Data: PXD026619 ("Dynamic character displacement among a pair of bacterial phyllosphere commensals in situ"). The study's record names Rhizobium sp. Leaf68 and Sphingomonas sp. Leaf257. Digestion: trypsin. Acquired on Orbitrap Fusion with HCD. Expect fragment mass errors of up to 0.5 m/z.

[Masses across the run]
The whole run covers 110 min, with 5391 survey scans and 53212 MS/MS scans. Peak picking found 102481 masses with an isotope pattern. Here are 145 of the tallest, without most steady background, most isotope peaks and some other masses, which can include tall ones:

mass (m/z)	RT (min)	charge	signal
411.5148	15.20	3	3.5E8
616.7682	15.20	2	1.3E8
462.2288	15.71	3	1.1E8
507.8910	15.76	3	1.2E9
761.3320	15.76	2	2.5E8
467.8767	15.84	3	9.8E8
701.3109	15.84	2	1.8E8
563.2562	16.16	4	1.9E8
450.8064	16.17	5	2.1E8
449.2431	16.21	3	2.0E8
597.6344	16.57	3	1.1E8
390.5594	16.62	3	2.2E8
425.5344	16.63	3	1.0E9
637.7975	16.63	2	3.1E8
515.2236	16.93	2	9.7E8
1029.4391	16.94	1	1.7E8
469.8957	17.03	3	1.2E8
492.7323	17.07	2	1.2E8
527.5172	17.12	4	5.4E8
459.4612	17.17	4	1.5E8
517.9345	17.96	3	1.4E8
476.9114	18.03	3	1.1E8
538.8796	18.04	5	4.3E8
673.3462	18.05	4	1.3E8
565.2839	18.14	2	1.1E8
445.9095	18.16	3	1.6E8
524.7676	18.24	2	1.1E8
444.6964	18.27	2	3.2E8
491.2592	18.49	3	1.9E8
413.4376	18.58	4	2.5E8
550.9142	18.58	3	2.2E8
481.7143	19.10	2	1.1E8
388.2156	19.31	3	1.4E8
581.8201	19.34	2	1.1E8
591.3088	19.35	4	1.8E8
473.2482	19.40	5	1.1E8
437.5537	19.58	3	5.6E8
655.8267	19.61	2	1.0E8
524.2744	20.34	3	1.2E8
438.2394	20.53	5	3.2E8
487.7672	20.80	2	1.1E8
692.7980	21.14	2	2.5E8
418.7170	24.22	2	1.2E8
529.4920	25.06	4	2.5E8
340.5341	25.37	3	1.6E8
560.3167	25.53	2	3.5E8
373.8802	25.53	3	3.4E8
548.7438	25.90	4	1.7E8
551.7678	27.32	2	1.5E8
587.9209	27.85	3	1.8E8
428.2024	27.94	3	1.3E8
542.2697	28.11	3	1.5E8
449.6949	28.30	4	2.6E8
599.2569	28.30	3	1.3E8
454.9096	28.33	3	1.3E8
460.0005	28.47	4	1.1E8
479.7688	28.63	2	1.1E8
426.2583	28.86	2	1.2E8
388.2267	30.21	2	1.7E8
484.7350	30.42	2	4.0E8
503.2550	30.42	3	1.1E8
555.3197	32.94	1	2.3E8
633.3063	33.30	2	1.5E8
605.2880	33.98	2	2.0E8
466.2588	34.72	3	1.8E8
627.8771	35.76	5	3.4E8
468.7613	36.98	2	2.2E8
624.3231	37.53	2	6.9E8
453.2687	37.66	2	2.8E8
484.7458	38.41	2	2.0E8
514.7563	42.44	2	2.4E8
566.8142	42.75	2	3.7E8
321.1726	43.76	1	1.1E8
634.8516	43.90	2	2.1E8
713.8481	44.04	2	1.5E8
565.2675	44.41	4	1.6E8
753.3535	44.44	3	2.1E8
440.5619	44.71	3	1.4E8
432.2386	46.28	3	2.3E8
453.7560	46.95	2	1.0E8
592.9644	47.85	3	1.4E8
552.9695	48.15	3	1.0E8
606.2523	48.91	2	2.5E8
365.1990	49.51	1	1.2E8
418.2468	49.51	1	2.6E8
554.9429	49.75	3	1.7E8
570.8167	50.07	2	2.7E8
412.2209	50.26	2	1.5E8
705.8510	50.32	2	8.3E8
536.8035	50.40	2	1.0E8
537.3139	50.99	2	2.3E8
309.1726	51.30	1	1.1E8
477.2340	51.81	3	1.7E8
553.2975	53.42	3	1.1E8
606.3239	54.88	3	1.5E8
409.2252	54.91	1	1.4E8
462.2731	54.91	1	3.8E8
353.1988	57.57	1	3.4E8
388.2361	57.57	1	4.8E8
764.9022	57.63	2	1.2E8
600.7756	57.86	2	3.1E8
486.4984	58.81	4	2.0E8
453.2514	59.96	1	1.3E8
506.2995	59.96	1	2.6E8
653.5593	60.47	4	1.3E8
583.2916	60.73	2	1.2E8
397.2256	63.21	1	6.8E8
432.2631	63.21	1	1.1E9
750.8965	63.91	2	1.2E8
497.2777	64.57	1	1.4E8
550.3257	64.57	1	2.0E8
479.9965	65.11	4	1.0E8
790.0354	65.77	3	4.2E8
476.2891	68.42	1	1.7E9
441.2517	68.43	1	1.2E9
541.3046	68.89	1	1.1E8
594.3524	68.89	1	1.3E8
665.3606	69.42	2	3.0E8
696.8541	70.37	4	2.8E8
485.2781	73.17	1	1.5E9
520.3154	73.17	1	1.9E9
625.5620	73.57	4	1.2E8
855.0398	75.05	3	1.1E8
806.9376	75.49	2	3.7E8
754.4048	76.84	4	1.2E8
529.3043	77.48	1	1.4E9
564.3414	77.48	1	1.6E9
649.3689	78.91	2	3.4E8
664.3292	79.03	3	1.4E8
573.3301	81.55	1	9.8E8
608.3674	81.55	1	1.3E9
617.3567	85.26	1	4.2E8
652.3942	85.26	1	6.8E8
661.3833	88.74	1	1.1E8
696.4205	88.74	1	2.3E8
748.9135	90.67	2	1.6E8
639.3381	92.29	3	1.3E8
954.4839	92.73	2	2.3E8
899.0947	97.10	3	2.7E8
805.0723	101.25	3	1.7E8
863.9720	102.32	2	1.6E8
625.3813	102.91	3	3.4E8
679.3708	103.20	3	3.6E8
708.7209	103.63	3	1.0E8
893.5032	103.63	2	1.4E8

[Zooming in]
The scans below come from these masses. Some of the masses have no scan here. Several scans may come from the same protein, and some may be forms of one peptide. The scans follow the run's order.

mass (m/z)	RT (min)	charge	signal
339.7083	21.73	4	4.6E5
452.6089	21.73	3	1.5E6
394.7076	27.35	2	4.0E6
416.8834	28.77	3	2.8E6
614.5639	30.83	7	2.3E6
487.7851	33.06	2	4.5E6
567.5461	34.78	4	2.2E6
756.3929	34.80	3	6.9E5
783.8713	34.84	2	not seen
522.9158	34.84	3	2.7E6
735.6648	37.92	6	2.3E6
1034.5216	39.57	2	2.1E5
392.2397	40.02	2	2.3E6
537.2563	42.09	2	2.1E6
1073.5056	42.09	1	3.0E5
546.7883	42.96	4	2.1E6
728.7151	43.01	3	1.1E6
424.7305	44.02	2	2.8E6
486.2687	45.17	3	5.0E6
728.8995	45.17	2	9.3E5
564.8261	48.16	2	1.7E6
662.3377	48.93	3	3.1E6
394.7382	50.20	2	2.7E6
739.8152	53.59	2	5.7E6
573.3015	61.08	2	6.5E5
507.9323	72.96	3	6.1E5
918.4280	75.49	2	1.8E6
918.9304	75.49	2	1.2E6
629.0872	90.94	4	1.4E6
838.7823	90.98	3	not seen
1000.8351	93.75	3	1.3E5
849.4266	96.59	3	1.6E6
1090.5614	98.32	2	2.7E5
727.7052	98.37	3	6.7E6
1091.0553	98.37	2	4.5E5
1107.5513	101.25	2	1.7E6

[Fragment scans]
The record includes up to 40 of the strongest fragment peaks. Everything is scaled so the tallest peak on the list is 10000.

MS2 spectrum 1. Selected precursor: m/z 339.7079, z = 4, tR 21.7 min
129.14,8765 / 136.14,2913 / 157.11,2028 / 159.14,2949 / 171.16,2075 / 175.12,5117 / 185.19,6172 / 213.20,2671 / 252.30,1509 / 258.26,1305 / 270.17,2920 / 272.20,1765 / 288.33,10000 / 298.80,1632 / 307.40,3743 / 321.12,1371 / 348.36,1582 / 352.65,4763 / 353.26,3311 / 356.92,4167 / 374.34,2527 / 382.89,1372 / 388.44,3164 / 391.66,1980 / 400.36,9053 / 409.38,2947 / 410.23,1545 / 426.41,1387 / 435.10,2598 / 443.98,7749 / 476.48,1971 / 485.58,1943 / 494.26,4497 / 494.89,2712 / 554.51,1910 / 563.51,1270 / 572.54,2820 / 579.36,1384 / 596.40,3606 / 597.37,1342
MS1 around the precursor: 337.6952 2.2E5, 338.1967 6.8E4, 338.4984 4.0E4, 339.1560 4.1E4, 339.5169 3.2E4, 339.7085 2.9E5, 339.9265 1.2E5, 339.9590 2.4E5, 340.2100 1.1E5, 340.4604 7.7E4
Peak identities: 175.12 = y(1); 272.20 = y(2); 307.40 = y(5)++; 356.92 = y(6)++; 443.98 = y(8)++; 494.26 = y(9)++; 572.54 = y(11)++; 213.20 = b(2); 270.17 = b(3); 157.11 = y(1)-H2O; 185.19 = a(2); 400.36 = y(3) or y(7)++
Candidate sequences: {"VIGVTSSVGRKPR": "99%"}

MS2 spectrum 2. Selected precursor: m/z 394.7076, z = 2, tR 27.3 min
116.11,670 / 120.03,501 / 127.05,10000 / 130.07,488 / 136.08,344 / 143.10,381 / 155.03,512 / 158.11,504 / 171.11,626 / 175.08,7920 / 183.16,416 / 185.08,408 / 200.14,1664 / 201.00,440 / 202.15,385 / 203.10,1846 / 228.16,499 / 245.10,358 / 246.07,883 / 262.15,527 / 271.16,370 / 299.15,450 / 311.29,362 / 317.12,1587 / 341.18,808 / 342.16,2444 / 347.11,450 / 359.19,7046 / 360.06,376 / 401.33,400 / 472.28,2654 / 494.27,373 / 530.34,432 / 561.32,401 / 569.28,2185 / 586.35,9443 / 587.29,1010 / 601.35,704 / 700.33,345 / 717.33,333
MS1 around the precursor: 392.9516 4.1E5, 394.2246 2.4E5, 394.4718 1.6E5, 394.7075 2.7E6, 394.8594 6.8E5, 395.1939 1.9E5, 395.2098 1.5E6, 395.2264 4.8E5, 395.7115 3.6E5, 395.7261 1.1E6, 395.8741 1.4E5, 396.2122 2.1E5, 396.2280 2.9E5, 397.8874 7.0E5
Peak identities: 262.15 = y(2); 359.19 = y(3); 472.28 = y(4); 586.35 = y(5); 717.33 = y(6); 203.10 = b(2); 317.12 = b(3); 158.11 = y(1)-NH3; 245.10 = y(2)-NH3; 341.18 = y(3)-H2O; 342.16 = y(3)-NH3; 569.28 = y(5)-NH3; 700.33 = y(6)-NH3; 185.08 = b(2)-H2O; 299.15 = b(3)-H2O; 175.08 = y(1) or a(2); 360.06 = y(3) isotope; 587.29 = y(5) isotope
Candidate sequences: {"AMNLPSR": "99%"}

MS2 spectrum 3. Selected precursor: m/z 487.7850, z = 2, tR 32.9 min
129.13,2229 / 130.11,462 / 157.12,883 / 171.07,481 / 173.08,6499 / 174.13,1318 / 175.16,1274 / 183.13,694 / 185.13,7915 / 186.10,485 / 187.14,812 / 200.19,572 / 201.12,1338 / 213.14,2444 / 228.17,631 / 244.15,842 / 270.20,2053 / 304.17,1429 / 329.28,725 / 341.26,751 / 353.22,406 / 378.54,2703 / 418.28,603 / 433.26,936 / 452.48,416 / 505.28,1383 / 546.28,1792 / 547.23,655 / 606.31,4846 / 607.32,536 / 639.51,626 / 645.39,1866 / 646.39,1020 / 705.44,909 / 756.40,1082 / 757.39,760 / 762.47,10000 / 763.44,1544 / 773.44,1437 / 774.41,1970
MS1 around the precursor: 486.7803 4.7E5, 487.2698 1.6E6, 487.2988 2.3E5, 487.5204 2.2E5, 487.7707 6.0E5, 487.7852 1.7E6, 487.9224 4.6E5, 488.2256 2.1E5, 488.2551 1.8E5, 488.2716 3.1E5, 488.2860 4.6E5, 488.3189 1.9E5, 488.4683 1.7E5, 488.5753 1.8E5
Against scan 1, this peptide measures about 381.25 Da lighter. Shared peaks include scan 1's b(2), b(3) and y(1).
Peak identities: 175.16 = y(1); 418.28 = y(4); 505.28 = y(5); 606.31 = y(6); 705.44 = y(7); 353.22 = y(7)++; 762.47 = y(8); 213.14 = b(2); 270.20 = b(3); 157.12 = y(1)-H2O; 244.15 = y(5)-H2O++; 185.13 = a(2); 341.26 = a(4); 607.32 = y(6) isotope; 763.44 = y(8) isotope
Candidate sequences: {"VIGVTSSVGR": "98%"}

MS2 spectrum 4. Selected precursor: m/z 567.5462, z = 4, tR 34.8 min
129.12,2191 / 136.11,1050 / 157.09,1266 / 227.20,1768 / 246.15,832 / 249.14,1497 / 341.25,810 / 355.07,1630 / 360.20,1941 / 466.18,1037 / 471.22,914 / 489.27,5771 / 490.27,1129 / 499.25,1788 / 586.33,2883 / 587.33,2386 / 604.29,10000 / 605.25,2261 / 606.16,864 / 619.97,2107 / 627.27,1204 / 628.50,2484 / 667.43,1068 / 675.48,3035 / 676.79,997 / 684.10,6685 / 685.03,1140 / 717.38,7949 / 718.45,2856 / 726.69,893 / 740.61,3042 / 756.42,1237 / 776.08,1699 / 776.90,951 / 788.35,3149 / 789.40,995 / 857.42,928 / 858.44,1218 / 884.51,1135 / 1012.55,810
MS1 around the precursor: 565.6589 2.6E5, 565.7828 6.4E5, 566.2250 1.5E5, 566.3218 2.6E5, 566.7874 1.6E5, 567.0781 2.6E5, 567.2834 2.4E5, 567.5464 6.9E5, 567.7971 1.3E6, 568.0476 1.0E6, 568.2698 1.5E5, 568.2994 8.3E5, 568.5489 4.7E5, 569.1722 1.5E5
Peak identities: 360.20 = y(3); 489.27 = y(4); 604.29 = y(5); 717.38 = y(6); 788.35 = y(7); 628.50 = y(11)++; 136.11 = b(3)++; 499.25 = b(5); 627.27 = b(6); 884.51 = b(8); 1012.55 = b(9); 619.97 = b(11)++; 684.10 = b(12)++; 740.61 = b(13)++; 776.08 = b(14)++; 157.09 = y(1)-H2O; 471.22 = y(4)-H2O; 586.33 = y(5)-H2O; 756.42 = b(7) or y(13)++; 490.27 = y(4) isotope; 605.25 = y(5) isotope; 718.45 = y(6) isotope; 789.40 = y(7) isotope
Candidate sequences: {"AKALDQEQKPEQIAIDEQGR": "99%"}

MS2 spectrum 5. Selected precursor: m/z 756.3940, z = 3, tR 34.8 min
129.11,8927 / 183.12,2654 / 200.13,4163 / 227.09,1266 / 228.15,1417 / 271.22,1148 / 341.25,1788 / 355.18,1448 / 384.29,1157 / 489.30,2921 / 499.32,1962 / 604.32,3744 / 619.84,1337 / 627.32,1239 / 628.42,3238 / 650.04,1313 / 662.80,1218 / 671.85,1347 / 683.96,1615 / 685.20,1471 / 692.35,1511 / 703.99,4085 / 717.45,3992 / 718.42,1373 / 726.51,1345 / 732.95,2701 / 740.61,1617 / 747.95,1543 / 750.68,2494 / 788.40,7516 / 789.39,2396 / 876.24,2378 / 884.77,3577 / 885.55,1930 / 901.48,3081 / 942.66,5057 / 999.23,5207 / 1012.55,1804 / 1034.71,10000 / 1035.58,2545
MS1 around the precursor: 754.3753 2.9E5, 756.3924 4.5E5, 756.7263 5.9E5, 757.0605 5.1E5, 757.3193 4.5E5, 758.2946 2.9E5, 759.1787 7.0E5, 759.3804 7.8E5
Same neutral mass as scan 4, in a different charge state and at about the same time. The peaks in common include that scan's b(6), b(9), b(13)++, y(4), y(5), y(6), y(7) and y(11)++.
Peak identities: 489.30 = y(4); 604.32 = y(5); 717.45 = y(6); 788.40 = y(7); 901.48 = y(8); 628.42 = y(11)++; 692.35 = y(12)++; 884.77 = y(15)++; 942.66 = y(16)++; 999.23 = y(17)++; 1034.71 = y(18)++; 732.95 = y(19)+++; 200.13 = b(2); 271.22 = b(3); 384.29 = b(4); 499.32 = b(5); 627.32 = b(6); 1012.55 = b(9); 740.61 = b(13)++; 183.12 = b(2)-NH3; 750.68 = parent-H2O+++; 718.42 = y(6) isotope; 789.39 = y(7) isotope
Candidate sequences: {"AKALDQEQKPEQIAIDEQGR": "99%"}

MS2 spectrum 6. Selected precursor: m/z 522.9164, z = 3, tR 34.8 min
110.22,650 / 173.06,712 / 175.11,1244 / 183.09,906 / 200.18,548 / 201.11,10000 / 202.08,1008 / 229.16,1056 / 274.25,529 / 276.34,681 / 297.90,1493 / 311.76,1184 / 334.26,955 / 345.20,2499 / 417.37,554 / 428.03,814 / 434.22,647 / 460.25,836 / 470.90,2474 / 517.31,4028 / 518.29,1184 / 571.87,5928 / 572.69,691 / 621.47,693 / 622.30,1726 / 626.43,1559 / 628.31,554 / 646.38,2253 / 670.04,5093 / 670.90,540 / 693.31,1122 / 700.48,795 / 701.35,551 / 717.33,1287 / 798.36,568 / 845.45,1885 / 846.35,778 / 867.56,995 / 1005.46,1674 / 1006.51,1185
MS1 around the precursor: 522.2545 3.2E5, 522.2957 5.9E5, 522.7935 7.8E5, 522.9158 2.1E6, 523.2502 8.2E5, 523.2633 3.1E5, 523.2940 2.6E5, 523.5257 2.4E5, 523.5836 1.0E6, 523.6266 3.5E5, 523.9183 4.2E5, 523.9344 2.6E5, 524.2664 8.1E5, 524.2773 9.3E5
Peak identities: 175.11 = y(1); 274.25 = y(2); 345.20 = y(3); 173.06 = y(3)++; 460.25 = y(4); 517.31 = y(5); 646.38 = y(6); 717.33 = y(7); 845.45 = y(9); 1005.46 = y(10); 571.87 = y(11)++; 621.47 = y(12)++; 670.04 = y(13)++; 229.16 = b(2); 628.31 = y(6)-H2O; 201.11 = a(2); 110.22 = immonium H; 518.29 = y(5) isotope; 846.35 = y(9) isotope; 1006.51 = y(10) isotope
Candidate sequences: {"DLPVHC[Carbamidomethyl]GAAEGDAVR": "99%"}

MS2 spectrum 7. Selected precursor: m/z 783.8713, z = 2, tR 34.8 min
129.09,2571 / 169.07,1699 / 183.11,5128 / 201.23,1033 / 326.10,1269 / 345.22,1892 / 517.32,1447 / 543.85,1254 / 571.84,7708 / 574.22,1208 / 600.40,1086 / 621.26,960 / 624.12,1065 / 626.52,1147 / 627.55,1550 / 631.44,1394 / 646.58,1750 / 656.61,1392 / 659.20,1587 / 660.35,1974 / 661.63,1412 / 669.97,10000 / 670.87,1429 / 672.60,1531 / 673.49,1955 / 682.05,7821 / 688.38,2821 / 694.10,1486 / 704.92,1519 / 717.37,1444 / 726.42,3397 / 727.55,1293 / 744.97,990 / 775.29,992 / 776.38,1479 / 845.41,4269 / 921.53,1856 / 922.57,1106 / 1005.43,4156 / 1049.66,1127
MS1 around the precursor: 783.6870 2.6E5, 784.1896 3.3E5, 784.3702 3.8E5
The same neutral mass as scan 6, at another charge and at about the same time. Recurring here: scan 6's y(3), y(5), y(7), y(9), y(10), y(11)++, y(12)++ and y(13)++.
Peak identities: 345.22 = y(3); 517.32 = y(5); 717.37 = y(7); 845.41 = y(9); 1005.43 = y(10); 571.84 = y(11)++; 621.26 = y(12)++; 669.97 = y(13)++; 726.42 = y(14)++; 326.10 = b(3); 921.53 = b(9); 201.23 = a(2); 922.57 = b(9) isotope
Candidate sequences: {"DLPVHC[Carbamidomethyl]GAAEGDAVR": "99%"}

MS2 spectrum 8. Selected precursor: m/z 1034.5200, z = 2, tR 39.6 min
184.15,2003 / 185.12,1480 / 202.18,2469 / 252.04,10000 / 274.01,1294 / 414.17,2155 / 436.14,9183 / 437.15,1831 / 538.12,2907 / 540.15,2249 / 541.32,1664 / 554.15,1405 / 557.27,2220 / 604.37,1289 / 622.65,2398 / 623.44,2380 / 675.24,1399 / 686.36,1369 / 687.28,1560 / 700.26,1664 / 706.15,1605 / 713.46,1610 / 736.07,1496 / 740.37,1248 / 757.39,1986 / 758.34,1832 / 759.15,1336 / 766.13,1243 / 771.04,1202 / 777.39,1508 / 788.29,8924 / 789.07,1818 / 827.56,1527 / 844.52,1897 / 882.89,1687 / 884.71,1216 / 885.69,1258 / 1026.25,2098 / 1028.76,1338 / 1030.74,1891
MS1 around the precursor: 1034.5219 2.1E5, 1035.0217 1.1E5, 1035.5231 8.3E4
Peak identities: 604.37 = y(5); 788.29 = y(7); 557.27 = b(5); 700.26 = y(6)-NH3; 540.15 = b(5)-NH3
Candidate sequences: {"ALDQEQKPEQIAIDEQGR": "50%", "another sequence or form": "50%"}

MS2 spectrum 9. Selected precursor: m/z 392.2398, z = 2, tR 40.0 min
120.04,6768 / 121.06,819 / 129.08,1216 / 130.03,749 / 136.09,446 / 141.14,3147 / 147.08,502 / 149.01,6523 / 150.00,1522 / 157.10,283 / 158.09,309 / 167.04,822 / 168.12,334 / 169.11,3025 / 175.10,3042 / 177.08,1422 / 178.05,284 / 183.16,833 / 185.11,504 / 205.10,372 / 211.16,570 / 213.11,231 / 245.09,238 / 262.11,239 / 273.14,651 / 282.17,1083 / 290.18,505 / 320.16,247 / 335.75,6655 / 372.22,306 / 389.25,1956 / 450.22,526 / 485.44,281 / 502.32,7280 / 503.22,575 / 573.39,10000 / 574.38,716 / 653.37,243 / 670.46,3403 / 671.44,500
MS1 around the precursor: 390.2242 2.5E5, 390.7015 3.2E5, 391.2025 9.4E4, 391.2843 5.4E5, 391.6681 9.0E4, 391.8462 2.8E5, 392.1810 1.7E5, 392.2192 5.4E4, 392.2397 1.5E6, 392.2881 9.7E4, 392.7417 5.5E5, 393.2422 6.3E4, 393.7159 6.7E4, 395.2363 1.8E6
Peak identities: 175.10 = y(1); 290.18 = y(2); 389.25 = y(3); 502.32 = y(4); 573.39 = y(5); 670.46 = y(6); 335.75 = y(6)++; 211.16 = b(2); 282.17 = b(3); 157.10 = y(1)-H2O; 158.09 = y(1)-NH3; 273.14 = y(2)-NH3; 372.22 = y(3)-NH3; 653.37 = y(6)-NH3; 183.16 = a(2); 503.22 = y(4) isotope; 574.38 = y(5) isotope; 671.44 = y(6) isotope
Candidate sequences: {"IPALVDR": "99%"}

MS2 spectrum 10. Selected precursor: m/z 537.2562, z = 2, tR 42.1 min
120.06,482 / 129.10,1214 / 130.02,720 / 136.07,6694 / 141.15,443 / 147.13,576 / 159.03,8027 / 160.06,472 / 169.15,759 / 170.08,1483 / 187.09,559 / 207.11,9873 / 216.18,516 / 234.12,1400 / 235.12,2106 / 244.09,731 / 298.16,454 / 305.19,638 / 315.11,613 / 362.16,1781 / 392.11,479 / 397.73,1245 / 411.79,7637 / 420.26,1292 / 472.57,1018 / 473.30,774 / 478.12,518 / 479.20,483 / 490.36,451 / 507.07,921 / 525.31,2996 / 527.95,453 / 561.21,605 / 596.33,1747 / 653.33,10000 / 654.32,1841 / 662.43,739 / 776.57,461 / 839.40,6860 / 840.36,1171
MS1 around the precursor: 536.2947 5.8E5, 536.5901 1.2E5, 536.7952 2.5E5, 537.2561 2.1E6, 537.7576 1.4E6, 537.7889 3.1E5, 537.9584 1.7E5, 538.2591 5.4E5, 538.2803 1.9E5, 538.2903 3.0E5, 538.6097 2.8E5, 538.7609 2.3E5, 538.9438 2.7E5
Peak identities: 147.13 = y(1); 234.12 = y(2); 305.19 = y(3); 362.16 = y(4); 525.31 = y(5); 596.33 = y(6); 653.33 = y(7); 839.40 = y(8); 420.26 = y(8)++; 235.12 = b(2); 478.12 = b(4); 129.10 = y(1)-H2O; 216.18 = y(2)-H2O; 207.11 = a(2); 136.07 = immonium Y; 159.03 = immonium W; 654.32 = y(7) isotope
Candidate sequences: {"AYWGAYGASK": "99%"}

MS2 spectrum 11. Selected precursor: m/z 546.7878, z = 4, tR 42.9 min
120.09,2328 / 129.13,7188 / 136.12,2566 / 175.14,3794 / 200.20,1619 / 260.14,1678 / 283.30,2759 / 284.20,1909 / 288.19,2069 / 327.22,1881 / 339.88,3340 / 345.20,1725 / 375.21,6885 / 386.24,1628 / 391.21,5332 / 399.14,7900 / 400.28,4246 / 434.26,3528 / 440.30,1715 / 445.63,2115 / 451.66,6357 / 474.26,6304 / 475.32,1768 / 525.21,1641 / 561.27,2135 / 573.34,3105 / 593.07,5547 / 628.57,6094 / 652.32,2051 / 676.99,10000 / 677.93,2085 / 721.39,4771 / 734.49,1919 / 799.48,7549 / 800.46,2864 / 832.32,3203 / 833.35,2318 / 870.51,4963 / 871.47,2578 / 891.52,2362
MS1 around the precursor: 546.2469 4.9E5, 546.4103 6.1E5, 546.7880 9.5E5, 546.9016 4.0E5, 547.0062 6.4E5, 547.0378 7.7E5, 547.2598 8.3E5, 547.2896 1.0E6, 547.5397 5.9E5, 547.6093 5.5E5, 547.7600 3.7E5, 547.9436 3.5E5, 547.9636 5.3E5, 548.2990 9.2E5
Peak identities: 175.14 = y(1); 375.21 = y(3); 474.26 = y(4); 573.34 = y(5); 799.48 = y(7); 870.51 = y(8); 593.07 = y(11)++; 628.57 = y(12)++; 676.99 = y(13)++; 451.66 = y(13)+++; 734.49 = y(14)++; 200.20 = b(2); 434.26 = b(4); 832.32 = b(8); 136.12 = immonium Y; 475.32 = y(4) isotope; 800.46 = y(7) isotope; 871.47 = y(8) isotope
Candidate sequences: {"AKAYPGEDPASVKAPEVVAER": "99%"}

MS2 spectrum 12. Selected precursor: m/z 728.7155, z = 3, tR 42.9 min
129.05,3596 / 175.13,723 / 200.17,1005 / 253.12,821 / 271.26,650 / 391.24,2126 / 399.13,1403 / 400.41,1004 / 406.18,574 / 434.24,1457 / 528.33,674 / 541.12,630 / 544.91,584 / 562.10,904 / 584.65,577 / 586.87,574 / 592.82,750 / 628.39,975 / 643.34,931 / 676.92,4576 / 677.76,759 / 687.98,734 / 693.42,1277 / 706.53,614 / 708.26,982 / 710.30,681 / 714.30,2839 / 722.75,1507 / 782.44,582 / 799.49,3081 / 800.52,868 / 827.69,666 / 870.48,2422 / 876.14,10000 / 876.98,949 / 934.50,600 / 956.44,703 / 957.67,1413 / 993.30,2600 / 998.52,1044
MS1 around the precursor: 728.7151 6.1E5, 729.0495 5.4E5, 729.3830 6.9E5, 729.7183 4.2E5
Same neutral mass as scan 11, at another charge and at about the same time. Recurring here: scan 11's b(2), b(4), y(1), y(7), y(8), y(11)++, y(12)++ and y(13)++.
Peak identities: 175.13 = y(1); 799.49 = y(7); 400.41 = y(7)++; 870.48 = y(8); 998.52 = y(9); 592.82 = y(11)++; 628.39 = y(12)++; 676.92 = y(13)++; 827.69 = y(16)++; 876.14 = y(17)++; 957.67 = y(18)++; 993.30 = y(19)++; 200.17 = b(2); 271.26 = b(3); 434.24 = b(4); 693.42 = b(14)++; 782.44 = y(7)-NH3; 253.12 = b(3)-H2O; 406.18 = a(4); 722.75 = parent-H2O+++; 800.52 = y(7) isotope
Candidate sequences: {"AKAYPGEDPASVKAPEVVAER": "99%"}

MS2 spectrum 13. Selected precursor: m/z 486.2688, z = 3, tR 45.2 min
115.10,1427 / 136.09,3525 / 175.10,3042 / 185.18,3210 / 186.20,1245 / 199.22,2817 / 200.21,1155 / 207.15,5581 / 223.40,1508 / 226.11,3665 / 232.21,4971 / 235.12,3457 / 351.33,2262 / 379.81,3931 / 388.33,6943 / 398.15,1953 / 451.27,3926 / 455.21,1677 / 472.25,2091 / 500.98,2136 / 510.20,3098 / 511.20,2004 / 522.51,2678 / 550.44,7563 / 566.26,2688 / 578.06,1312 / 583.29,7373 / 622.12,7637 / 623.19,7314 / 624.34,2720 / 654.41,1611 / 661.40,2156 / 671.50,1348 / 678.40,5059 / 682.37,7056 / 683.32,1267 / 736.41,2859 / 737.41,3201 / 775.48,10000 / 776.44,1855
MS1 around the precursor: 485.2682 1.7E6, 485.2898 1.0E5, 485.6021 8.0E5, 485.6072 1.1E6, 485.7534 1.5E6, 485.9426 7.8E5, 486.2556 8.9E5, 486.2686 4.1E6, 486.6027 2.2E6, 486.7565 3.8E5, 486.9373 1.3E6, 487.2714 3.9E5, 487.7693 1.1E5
Peak identities: 175.10 = y(1); 451.27 = y(3); 226.11 = y(3)++; 550.44 = y(4); 678.40 = y(5); 775.48 = y(6); 388.33 = y(6)++; 398.15 = b(4); 455.21 = b(5); 583.29 = b(6); 682.37 = b(7); 661.40 = y(5)-NH3; 566.26 = b(6)-NH3; 136.09 = immonium Y; 683.32 = b(7) isotope; 776.44 = y(6) isotope
Candidate sequences: {"KGPDGQVPQVYLR": "99%"}

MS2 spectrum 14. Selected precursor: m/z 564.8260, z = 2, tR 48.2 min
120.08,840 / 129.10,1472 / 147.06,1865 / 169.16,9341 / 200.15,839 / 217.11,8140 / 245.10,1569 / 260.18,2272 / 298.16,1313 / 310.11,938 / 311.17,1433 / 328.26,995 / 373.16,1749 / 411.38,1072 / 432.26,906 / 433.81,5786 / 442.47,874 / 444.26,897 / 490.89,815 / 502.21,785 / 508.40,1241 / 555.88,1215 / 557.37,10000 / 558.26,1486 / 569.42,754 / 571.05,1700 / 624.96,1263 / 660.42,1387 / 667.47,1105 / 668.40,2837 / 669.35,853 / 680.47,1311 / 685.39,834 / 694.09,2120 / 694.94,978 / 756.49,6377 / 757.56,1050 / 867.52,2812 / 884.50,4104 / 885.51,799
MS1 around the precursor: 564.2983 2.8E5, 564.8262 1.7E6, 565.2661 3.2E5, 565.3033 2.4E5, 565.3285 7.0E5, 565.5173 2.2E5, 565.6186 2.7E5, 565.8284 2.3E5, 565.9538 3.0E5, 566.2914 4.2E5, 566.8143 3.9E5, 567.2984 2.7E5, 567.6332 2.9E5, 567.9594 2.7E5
Peak identities: 147.06 = y(1); 260.18 = y(2); 557.37 = y(5); 685.39 = y(6); 756.49 = y(7); 884.50 = y(8); 508.40 = y(9)++; 245.10 = b(2); 373.16 = b(3); 444.26 = b(4); 129.10 = y(1)-H2O; 668.40 = y(6)-NH3; 867.52 = y(8)-NH3; 433.81 = y(8)-H2O++; 217.11 = a(2); 555.88 = parent-H2O++; 558.26 = y(5) isotope; 757.56 = y(7) isotope; 885.51 = y(8) isotope
Candidate sequences: {"LMQAQPSLIK": "99%"}

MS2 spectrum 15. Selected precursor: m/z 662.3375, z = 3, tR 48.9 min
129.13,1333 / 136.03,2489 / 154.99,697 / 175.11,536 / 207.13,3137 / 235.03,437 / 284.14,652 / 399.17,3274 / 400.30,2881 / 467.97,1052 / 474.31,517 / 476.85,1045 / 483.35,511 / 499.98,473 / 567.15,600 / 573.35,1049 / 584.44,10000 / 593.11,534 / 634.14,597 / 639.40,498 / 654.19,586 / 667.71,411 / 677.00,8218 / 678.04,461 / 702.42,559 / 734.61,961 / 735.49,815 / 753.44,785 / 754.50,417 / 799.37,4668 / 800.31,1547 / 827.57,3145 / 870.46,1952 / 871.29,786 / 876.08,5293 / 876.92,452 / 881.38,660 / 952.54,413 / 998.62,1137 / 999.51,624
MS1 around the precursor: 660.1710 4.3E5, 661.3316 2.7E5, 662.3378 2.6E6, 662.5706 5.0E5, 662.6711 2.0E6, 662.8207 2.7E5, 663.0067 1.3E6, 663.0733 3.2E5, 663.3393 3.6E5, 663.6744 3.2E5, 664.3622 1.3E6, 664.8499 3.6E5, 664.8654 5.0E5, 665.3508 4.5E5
Against scan 11, this peptide measures about 199.13 Da lighter. The peaks in common include scan 11's y(1), y(4), y(5), y(7), y(8), y(11)++, y(13)++ and y(14)++. Moved by the same mass: scan 11's b(4) to 235.03 (b(2) here).
Peak identities: 175.11 = y(1); 474.31 = y(4); 573.35 = y(5); 702.42 = y(6); 799.37 = y(7); 870.46 = y(8); 998.62 = y(9); 499.98 = y(9)++; 593.11 = y(11)++; 677.00 = y(13)++; 734.61 = y(14)++; 827.57 = y(16)++; 876.08 = y(17)++; 584.44 = y(17)+++; 235.03 = b(2); 207.13 = a(2); 136.03 = immonium Y; 800.31 = y(7) isotope; 871.29 = y(8) isotope; 999.51 = y(9) isotope
Candidate sequences: {"AYPGEDPASVKAPEVVAER": "99%"}

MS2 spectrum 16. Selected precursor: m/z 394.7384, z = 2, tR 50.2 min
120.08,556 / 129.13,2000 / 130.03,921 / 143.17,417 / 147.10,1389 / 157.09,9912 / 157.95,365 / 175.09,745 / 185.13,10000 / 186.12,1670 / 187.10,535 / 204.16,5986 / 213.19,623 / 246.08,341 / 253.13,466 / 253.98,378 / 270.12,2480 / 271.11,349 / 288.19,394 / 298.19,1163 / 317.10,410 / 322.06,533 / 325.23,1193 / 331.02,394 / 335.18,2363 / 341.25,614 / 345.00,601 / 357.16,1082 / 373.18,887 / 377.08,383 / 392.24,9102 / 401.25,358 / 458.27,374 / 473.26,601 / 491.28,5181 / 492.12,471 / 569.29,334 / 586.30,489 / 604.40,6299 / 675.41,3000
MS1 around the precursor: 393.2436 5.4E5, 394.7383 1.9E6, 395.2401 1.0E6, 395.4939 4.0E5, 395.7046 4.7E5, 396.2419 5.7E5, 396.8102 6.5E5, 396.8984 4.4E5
Peak identities: 147.10 = y(1); 204.16 = y(2); 335.18 = y(3); 392.24 = y(4); 491.28 = y(5); 604.40 = y(6); 675.41 = y(7); 185.13 = b(2); 298.19 = b(3); 129.13 = y(1)-H2O; 317.10 = y(3)-H2O; 473.26 = y(5)-H2O; 157.09 = a(2); 270.12 = a(3); 492.12 = y(5) isotope
Candidate sequences: {"LALVGMGK": "99%"}

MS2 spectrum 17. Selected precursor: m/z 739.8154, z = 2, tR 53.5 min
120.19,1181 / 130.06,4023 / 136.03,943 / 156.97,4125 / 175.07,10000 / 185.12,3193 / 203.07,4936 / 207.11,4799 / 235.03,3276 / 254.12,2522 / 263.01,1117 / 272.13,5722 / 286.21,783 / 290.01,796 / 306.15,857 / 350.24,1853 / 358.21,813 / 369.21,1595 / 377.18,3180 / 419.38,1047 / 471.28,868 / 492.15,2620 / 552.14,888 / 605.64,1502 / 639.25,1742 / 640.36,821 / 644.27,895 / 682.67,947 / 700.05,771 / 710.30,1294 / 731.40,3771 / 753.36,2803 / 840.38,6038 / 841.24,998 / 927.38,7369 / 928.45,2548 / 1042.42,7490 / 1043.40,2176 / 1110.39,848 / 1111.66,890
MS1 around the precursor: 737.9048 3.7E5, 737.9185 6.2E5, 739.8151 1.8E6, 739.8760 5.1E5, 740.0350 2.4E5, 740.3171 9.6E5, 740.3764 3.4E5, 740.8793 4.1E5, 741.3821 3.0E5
Peak identities: no assignments
Candidate sequences: unidentified

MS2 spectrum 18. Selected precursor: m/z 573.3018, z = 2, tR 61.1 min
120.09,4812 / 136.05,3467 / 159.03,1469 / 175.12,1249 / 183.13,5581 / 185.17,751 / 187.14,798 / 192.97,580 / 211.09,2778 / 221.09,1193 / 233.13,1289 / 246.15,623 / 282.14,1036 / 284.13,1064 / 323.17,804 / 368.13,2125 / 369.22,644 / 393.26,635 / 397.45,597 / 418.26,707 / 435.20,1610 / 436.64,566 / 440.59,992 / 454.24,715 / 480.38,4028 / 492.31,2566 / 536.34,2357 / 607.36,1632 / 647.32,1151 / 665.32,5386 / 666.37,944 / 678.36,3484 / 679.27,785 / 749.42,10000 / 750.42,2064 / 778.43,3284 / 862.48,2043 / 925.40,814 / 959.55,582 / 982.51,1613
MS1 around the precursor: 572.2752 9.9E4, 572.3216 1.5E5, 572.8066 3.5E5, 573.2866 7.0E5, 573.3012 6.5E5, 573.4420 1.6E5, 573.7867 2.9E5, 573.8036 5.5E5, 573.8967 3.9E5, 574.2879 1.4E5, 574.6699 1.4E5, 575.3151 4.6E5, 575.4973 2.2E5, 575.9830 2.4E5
Peak identities: 175.12 = y(1); 393.26 = y(3); 492.31 = y(4); 607.36 = y(5); 678.36 = y(6); 749.42 = y(7); 862.48 = y(8); 959.55 = y(9); 480.38 = y(9)++; 187.14 = b(2); 284.13 = b(3); 159.03 = a(2); 120.09 = immonium F; 679.27 = y(6) isotope; 750.42 = y(7) isotope
Candidate sequences: {"DAPIAADVAFR": "99%"}

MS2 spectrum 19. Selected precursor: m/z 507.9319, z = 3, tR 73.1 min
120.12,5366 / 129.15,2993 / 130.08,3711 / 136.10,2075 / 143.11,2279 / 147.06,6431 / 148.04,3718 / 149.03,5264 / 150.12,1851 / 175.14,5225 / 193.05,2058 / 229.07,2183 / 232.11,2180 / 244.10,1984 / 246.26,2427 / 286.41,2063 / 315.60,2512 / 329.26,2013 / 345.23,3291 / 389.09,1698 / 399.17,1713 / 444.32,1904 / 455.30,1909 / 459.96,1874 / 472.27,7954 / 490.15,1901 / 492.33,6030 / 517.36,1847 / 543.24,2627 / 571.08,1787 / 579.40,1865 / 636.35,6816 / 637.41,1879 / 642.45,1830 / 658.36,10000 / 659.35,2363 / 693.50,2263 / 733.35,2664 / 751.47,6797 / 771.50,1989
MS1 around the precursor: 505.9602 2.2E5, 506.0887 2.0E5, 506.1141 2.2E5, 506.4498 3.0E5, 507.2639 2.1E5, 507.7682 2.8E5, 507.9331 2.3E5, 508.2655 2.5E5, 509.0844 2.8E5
Peak identities: 175.14 = y(1); 246.26 = y(2); 345.23 = y(3); 492.33 = y(4); 579.40 = y(5); 636.35 = y(6); 751.47 = y(7); 136.10 = b(2)++; 658.36 = b(5); 771.50 = b(6); 733.35 = y(7)-H2O; 455.30 = b(4)-NH3; 329.26 = a(3); 472.27 = b(4) or b(8)++; 120.12 = immonium F; 637.41 = y(6) isotope; 659.35 = b(5) isotope
Candidate sequences: {"LRSDWLDGSFVAR": "99%"}

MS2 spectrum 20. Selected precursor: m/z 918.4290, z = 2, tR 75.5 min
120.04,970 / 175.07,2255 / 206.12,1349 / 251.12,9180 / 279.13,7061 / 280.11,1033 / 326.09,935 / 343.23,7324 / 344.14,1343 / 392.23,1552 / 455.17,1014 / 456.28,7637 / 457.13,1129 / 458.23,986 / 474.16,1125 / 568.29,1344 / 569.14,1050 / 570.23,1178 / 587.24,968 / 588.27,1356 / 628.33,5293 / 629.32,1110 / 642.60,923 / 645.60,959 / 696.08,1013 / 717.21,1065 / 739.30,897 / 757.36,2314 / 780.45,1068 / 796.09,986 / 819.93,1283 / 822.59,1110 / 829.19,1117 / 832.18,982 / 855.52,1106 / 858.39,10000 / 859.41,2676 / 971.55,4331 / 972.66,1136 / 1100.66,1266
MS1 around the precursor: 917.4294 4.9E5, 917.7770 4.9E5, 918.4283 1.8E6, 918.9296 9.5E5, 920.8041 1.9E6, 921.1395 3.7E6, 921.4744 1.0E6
Peak identities: 175.07 = y(1); 343.23 = y(3); 456.28 = y(4); 628.33 = y(6); 757.36 = y(7); 858.39 = y(8); 971.55 = y(9); 1100.66 = y(10); 279.13 = b(2); 392.23 = b(3); 739.30 = y(7)-H2O; 251.12 = a(2); 120.04 = immonium F; 457.13 = y(4) isotope; 629.32 = y(6) isotope; 859.41 = y(8) isotope; 972.66 = y(9) isotope
Candidate sequences: {"MFLNDDEITEGDLPAR": "99%"}

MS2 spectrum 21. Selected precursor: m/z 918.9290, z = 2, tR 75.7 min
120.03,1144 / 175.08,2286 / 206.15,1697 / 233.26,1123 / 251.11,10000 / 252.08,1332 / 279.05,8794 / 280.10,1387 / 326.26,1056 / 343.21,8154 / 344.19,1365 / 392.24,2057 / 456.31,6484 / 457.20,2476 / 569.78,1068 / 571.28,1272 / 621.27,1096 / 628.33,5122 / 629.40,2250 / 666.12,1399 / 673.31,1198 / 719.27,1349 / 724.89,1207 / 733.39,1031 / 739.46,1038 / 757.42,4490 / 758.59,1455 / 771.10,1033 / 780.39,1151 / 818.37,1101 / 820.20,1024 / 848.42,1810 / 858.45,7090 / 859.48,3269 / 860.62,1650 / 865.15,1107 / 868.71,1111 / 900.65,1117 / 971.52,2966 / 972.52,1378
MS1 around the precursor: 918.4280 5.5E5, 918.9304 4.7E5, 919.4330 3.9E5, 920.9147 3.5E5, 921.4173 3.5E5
Peak identities: 175.08 = y(1); 343.21 = y(3); 456.31 = y(4); 571.28 = y(5); 628.33 = y(6); 757.42 = y(7); 858.45 = y(8); 971.52 = y(9); 279.05 = b(2); 392.24 = b(3); 621.27 = b(5); 326.26 = y(3)-NH3; 739.46 = y(7)-H2O; 719.27 = b(6)-NH3; 848.42 = b(7)-NH3; 251.11 = a(2); 120.03 = immonium F; 457.20 = y(4) isotope; 629.40 = y(6) isotope; 758.59 = y(7) isotope; 859.48 = y(8) isotope; 972.52 = y(9) isotope
Candidate sequences: {"MFLNDDEITEGDLPAR at M+1": "99%"}

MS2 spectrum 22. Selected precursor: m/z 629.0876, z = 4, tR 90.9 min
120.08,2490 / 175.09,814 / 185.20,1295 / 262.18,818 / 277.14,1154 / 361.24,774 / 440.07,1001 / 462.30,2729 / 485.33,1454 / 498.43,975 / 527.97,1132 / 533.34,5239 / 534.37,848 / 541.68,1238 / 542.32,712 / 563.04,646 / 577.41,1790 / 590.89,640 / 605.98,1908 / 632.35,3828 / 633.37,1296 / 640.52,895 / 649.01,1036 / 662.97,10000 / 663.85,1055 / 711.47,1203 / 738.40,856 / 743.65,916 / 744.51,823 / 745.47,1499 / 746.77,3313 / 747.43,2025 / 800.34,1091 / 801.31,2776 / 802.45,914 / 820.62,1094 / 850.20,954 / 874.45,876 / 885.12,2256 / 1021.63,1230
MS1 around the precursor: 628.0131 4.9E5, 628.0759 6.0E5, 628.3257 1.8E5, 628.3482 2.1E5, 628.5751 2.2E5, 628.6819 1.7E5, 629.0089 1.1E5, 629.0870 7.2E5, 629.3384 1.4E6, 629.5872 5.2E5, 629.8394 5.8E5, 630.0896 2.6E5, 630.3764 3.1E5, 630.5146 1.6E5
Peak identities: 175.09 = y(1); 262.18 = y(2); 361.24 = y(3); 462.30 = y(4); 533.34 = y(5); 632.35 = y(6); 745.47 = y(7); 874.45 = y(8); 1021.63 = y(9); 185.20 = b(2); 485.33 = b(9)++; 577.41 = b(11)++; 605.98 = b(12)++; 662.97 = b(13)++; 711.47 = b(14)++; 746.77 = b(15)++; 498.43 = b(15)+++; 820.62 = b(16)++; 885.12 = b(17)++; 120.08 = immonium F; 534.37 = y(5) isotope; 633.37 = y(6) isotope
Candidate sequences: {"IAHDQHVPAIAGNPAFELVATVSR": "99%"}

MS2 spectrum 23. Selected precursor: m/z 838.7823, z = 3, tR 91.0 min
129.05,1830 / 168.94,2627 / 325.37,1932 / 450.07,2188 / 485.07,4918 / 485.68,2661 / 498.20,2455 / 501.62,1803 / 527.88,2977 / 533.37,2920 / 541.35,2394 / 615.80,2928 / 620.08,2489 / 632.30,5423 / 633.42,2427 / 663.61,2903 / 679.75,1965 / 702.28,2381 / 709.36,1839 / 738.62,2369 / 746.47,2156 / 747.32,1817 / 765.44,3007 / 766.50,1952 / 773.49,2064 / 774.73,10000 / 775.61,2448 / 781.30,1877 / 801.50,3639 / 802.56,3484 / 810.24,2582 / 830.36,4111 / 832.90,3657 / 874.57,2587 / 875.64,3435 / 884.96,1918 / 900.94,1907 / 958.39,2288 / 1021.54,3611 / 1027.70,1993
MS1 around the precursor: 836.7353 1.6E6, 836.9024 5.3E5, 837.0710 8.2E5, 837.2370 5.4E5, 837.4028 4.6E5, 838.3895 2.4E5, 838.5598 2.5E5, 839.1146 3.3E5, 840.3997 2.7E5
Peak identities: 533.37 = y(5); 632.30 = y(6); 874.57 = y(8); 1021.54 = y(9); 702.28 = b(6); 801.50 = b(7); 450.07 = b(8)++; 485.07 = b(9)++; 884.96 = b(17)++; 832.90 = parent-H2O+++; 633.42 = y(6) isotope
Candidate sequences: {"IAHDQHVPAIAGNPAFELVATVSR at M+1": "90%"}

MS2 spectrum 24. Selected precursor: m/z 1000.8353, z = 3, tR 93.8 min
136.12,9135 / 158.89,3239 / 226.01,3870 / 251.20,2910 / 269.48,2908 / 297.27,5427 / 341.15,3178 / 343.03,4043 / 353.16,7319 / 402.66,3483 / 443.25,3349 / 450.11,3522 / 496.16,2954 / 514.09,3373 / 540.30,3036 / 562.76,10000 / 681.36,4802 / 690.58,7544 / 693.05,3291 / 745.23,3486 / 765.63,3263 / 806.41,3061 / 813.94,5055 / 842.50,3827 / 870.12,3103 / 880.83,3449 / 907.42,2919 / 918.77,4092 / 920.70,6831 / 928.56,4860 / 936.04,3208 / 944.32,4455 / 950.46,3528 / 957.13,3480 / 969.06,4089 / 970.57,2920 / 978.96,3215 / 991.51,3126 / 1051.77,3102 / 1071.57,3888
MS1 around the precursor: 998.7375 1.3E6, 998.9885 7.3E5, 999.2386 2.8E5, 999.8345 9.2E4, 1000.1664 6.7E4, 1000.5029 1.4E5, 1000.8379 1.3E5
Peak identities: no assignments
Candidate sequences: no confident match

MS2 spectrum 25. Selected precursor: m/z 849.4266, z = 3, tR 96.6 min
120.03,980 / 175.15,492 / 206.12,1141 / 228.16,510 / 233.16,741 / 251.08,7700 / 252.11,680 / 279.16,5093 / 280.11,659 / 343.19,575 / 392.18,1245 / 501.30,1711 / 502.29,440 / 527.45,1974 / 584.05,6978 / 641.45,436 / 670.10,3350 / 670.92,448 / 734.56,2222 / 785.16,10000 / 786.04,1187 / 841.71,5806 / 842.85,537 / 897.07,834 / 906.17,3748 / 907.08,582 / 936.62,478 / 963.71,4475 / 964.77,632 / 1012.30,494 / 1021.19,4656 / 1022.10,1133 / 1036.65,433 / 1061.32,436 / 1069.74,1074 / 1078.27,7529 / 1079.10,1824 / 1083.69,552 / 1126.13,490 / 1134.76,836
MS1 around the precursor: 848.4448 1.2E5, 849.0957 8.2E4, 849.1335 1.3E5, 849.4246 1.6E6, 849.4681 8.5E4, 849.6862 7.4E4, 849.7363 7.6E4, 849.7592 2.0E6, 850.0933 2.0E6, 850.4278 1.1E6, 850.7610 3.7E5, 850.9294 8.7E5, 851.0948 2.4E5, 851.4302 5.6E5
Compared with scan 20, the neutral mass is about 710.41 Da heavier. Recurring here: scan 20's b(2), b(3) and y(1).
Peak identities: 175.15 = y(1); 501.30 = y(5); 527.45 = y(10)++; 584.05 = y(11)++; 641.45 = y(12)++; 670.10 = y(13)++; 734.56 = y(14)++; 785.16 = y(15)++; 841.71 = y(16)++; 906.17 = y(17)++; 963.71 = y(18)++; 1021.19 = y(19)++; 1078.27 = y(20)++; 1134.76 = y(21)++; 279.16 = b(2); 392.18 = b(3); 228.16 = y(2)-H2O; 1036.65 = y(10)-NH3; 897.07 = y(17)-H2O++; 1061.32 = b(9)-H2O; 251.08 = a(2); 120.03 = immonium F; 502.29 = y(5) isotope
Candidate sequences: {"MFLNDDEITEGDLPARLDAIAAR": "99%"}

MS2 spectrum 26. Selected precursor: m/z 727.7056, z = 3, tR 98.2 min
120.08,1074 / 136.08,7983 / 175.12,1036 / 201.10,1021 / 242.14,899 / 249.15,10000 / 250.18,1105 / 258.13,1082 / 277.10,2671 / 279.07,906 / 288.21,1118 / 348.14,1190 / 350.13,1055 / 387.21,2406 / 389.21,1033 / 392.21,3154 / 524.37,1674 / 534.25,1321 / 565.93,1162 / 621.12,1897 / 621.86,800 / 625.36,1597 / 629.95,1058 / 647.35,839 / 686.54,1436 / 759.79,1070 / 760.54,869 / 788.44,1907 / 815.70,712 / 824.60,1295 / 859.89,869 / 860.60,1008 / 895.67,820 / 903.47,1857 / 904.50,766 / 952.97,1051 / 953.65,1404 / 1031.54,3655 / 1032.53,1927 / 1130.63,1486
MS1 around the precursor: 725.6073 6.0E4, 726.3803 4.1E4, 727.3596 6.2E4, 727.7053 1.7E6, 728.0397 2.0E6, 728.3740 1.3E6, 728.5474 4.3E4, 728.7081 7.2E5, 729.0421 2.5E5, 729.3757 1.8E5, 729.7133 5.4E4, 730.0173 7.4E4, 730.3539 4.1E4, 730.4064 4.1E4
Peak identities: 175.12 = y(1); 288.21 = y(2); 387.21 = y(3); 524.37 = y(4); 625.36 = y(5); 788.44 = y(6); 903.47 = y(7); 1031.54 = y(8); 1130.63 = y(9); 565.93 = y(9)++; 629.95 = y(10)++; 686.54 = y(11)++; 759.79 = y(12)++; 824.60 = y(13)++; 859.89 = y(14)++; 895.67 = y(15)++; 952.97 = y(16)++; 277.10 = b(2); 392.21 = b(3); 534.25 = b(5); 815.70 = y(13)-H2O++; 249.15 = a(2); 120.08 = immonium F; 136.08 = immonium Y; 904.50 = y(7) isotope; 1032.53 = y(8) isotope
Candidate sequences: {"LYN[Deamidated]AAEFLQVQDYTHVLR": "99%"}

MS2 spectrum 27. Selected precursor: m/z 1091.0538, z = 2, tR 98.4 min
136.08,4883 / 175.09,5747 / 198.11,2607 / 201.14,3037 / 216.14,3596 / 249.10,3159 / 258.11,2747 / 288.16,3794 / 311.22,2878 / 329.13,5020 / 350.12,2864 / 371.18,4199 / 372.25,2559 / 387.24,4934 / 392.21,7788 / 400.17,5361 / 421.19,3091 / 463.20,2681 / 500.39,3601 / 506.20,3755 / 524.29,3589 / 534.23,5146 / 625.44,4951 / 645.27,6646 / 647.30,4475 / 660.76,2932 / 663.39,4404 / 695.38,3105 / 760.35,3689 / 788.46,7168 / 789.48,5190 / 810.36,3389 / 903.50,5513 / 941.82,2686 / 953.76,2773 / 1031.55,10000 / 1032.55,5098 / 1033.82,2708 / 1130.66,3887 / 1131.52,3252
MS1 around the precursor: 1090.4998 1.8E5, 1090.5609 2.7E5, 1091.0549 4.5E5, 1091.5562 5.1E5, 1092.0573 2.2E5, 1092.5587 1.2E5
Same neutral mass as scan 26, in a different charge state and at about the same time. The peaks in common include that scan's y(2), y(3), y(4), y(5), y(6), y(7), y(8) and y(9).
Peak identities: 175.09 = y(1); 288.16 = y(2); 387.24 = y(3); 524.29 = y(4); 625.44 = y(5); 788.46 = y(6); 903.50 = y(7); 1031.55 = y(8); 1130.66 = y(9); 392.21 = b(3); 463.20 = b(4); 534.23 = b(5); 663.39 = b(6); 810.36 = b(7); 645.27 = b(6)-H2O; 249.10 = a(2); 136.08 = immonium Y; 1032.55 = y(8) isotope; 1131.52 = y(9) isotope
Candidate sequences: {"LYN[Deamidated]AAEFLQVQDYTHVLR": "90%"}

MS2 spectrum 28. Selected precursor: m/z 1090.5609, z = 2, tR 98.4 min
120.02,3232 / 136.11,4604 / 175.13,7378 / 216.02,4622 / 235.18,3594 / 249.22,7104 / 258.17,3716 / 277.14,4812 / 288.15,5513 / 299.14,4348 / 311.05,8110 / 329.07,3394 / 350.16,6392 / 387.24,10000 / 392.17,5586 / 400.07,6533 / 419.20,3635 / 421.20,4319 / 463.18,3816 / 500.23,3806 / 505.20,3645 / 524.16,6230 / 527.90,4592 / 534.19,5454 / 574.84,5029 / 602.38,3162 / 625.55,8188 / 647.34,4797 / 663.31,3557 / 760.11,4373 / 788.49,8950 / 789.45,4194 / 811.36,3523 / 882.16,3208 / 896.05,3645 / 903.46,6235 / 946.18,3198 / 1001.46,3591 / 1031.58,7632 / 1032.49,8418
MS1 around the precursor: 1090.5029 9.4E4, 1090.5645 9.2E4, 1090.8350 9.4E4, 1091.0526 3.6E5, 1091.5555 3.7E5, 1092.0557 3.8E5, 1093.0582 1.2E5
Relative to scan 27, this peptide measures about 0.99 Da lighter. Recurring here: scan 27's y(1), y(2), y(3), y(6), y(7) and y(8).
Peak identities: 175.13 = y(1); 288.15 = y(2); 387.24 = y(3); 788.49 = y(6); 903.46 = y(7); 1031.58 = y(8); 760.11 = y(12)++; 277.14 = b(2); 1032.49 = b(9)-H2O; 249.22 = a(2); 120.02 = immonium F; 136.11 = immonium Y; 789.45 = y(6) isotope
Candidate sequences: {"LYNAAEFLQVQDYTHVLR": "99%"}

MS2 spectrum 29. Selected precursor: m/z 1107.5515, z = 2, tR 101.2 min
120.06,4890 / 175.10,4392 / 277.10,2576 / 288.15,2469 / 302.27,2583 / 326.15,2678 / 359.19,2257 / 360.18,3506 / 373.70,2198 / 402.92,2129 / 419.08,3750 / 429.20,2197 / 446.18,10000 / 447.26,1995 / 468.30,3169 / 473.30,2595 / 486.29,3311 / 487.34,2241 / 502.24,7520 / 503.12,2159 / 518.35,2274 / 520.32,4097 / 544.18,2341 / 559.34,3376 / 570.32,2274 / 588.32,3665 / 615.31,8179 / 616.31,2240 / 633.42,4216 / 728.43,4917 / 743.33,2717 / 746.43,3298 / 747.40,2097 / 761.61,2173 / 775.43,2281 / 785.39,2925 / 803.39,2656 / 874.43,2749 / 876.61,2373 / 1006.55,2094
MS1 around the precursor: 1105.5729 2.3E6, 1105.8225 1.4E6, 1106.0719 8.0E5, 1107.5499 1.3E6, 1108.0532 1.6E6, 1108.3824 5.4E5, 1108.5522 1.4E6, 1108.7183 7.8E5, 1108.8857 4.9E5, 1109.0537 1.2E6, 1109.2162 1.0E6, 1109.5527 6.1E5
Peak identities: 175.10 = y(1); 288.15 = y(2); 359.19 = y(3); 446.18 = y(4); 559.34 = y(5); 775.43 = y(7); 876.61 = y(8); 419.08 = b(4); 520.32 = b(5); 633.42 = b(6); 746.43 = b(7); 803.39 = b(8); 874.43 = b(9); 429.20 = y(4)-NH3; 502.24 = b(5)-H2O; 615.31 = b(6)-H2O; 728.43 = b(7)-H2O; 785.39 = b(8)-H2O; 120.06 = immonium F; 447.26 = y(4) isotope; 503.12 = b(5)-H2O isotope; 616.31 = b(6)-H2O isotope
Candidate sequences: {"AAFETLLGAYGDETSEISAIR": "99%"}

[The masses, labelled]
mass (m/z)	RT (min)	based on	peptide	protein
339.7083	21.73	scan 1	VIGVTSSVGRKPR	a variant or close relative of SDR family NAD(P)-dependent oxidoreductase (A0ABU5LLD3)
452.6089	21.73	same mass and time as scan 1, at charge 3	VIGVTSSVGRKPR	a variant or close relative of SDR family NAD(P)-dependent oxidoreductase (A0ABU5LLD3)
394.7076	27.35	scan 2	AMNLPSR	tolR
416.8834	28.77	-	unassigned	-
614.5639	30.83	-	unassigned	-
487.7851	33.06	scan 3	VIGVTSSVGR	a variant or close relative of SDR family NAD(P)-dependent oxidoreductase (A0ABU5LLD3)
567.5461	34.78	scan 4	AKALDQEQKPEQIAIDEQGR	tolR
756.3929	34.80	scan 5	AKALDQEQKPEQIAIDEQGR	tolR
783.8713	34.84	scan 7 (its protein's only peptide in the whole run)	DLPVHC[Carbamidomethyl]GAAEGDAVR	Cytidine deaminase (A0ABU5LQ28) (rests on one peptide)
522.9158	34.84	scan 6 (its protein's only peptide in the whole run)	DLPVHC[Carbamidomethyl]GAAEGDAVR	Cytidine deaminase (A0ABU5LQ28) (rests on one peptide)
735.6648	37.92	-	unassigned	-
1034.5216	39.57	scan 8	ALDQEQKPEQIAIDEQGR (only a guess)	tolR, if the peptide is right
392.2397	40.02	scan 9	IPALVDR	yghU
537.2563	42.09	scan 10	AYWGAYGASK	SDR family NAD(P)-dependent oxidoreductase (A0ABU5LLD3)
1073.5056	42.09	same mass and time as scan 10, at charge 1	AYWGAYGASK	SDR family NAD(P)-dependent oxidoreductase (A0ABU5LLD3)
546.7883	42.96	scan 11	AKAYPGEDPASVKAPEVVAER	SDR family NAD(P)-dependent oxidoreductase (A0ABU5LLD3)
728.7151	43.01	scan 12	AKAYPGEDPASVKAPEVVAER	SDR family NAD(P)-dependent oxidoreductase (A0ABU5LLD3)
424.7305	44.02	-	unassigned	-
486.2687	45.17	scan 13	KGPDGQVPQVYLR	tolR
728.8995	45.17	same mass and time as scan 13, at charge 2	KGPDGQVPQVYLR	tolR
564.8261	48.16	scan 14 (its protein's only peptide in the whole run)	LMQAQPSLIK	ArsC family reductase (A0A7Y7QU22) (rests on one peptide)
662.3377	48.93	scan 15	AYPGEDPASVKAPEVVAER	SDR family NAD(P)-dependent oxidoreductase (A0ABU5LLD3)
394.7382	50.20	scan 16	LALVGMGK	Gfo/Idh/MocA family oxidoreductase (A0ABU5LRK0)
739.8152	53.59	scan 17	unassigned	-
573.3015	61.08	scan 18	DAPIAADVAFR	Gfo/Idh/MocA family oxidoreductase (A0ABU5LRK0)
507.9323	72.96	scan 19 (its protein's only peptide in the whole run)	LRSDWLDGSFVAR	Diguanylate cyclase (A0ABU5LQ93) (rests on one peptide)
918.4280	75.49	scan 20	MFLNDDEITEGDLPAR	tolR
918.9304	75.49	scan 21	MFLNDDEITEGDLPAR at M+1	tolR
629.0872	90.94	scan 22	IAHDQHVPAIAGNPAFELVATVSR	Gfo/Idh/MocA family oxidoreductase (A0ABU5LRK0)
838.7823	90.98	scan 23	IAHDQHVPAIAGNPAFELVATVSR at M+1	Gfo/Idh/MocA family oxidoreductase (A0ABU5LRK0)
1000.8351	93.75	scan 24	unassigned	-
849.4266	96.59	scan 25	MFLNDDEITEGDLPARLDAIAAR	tolR
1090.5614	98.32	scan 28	LYNAAEFLQVQDYTHVLR	yghU
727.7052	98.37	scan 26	LYN[Deamidated]AAEFLQVQDYTHVLR	yghU
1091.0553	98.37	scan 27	LYN[Deamidated]AAEFLQVQDYTHVLR	yghU
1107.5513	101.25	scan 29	AAFETLLGAYGDETSEISAIR	SDR family NAD(P)-dependent oxidoreductase (A0ABU5LLD3)

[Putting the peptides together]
- Scans 1, 3, 10, 11, 12, 15 and 29: 6 peptides of SDR family NAD(P)-dependent oxidoreductase (N4G62_01710, A0ABU5LLD3, Sphingomonas sanguinis) or of its close relatives.
- Scans 2, 4, 5, 13, 20, 21 and 25: 5 peptides of Biopolymer transporter TolR (tolR, A0A147HRG3, Sphingomonas sanguinis). These scans cover residues 2-8 and 56-111 of its 152 residues. Scan 8 may belong here too.
- Scans 9, 26, 27 and 28: 2 peptides of Glutathione-dependent disulfide-bond oxidoreductase (yghU, A0ABU5LNI4, Sphingomonas sanguinis). These scans cover residues 101-107 and 224-241 of its 287 residues.
- Scans 16, 18, 22 and 23: 3 peptides of Gfo/Idh/MocA family oxidoreductase (N4G62_11070, A0ABU5LRK0, Sphingomonas sanguinis). These scans cover residues 7-38 and 201-211 of its 313 residues.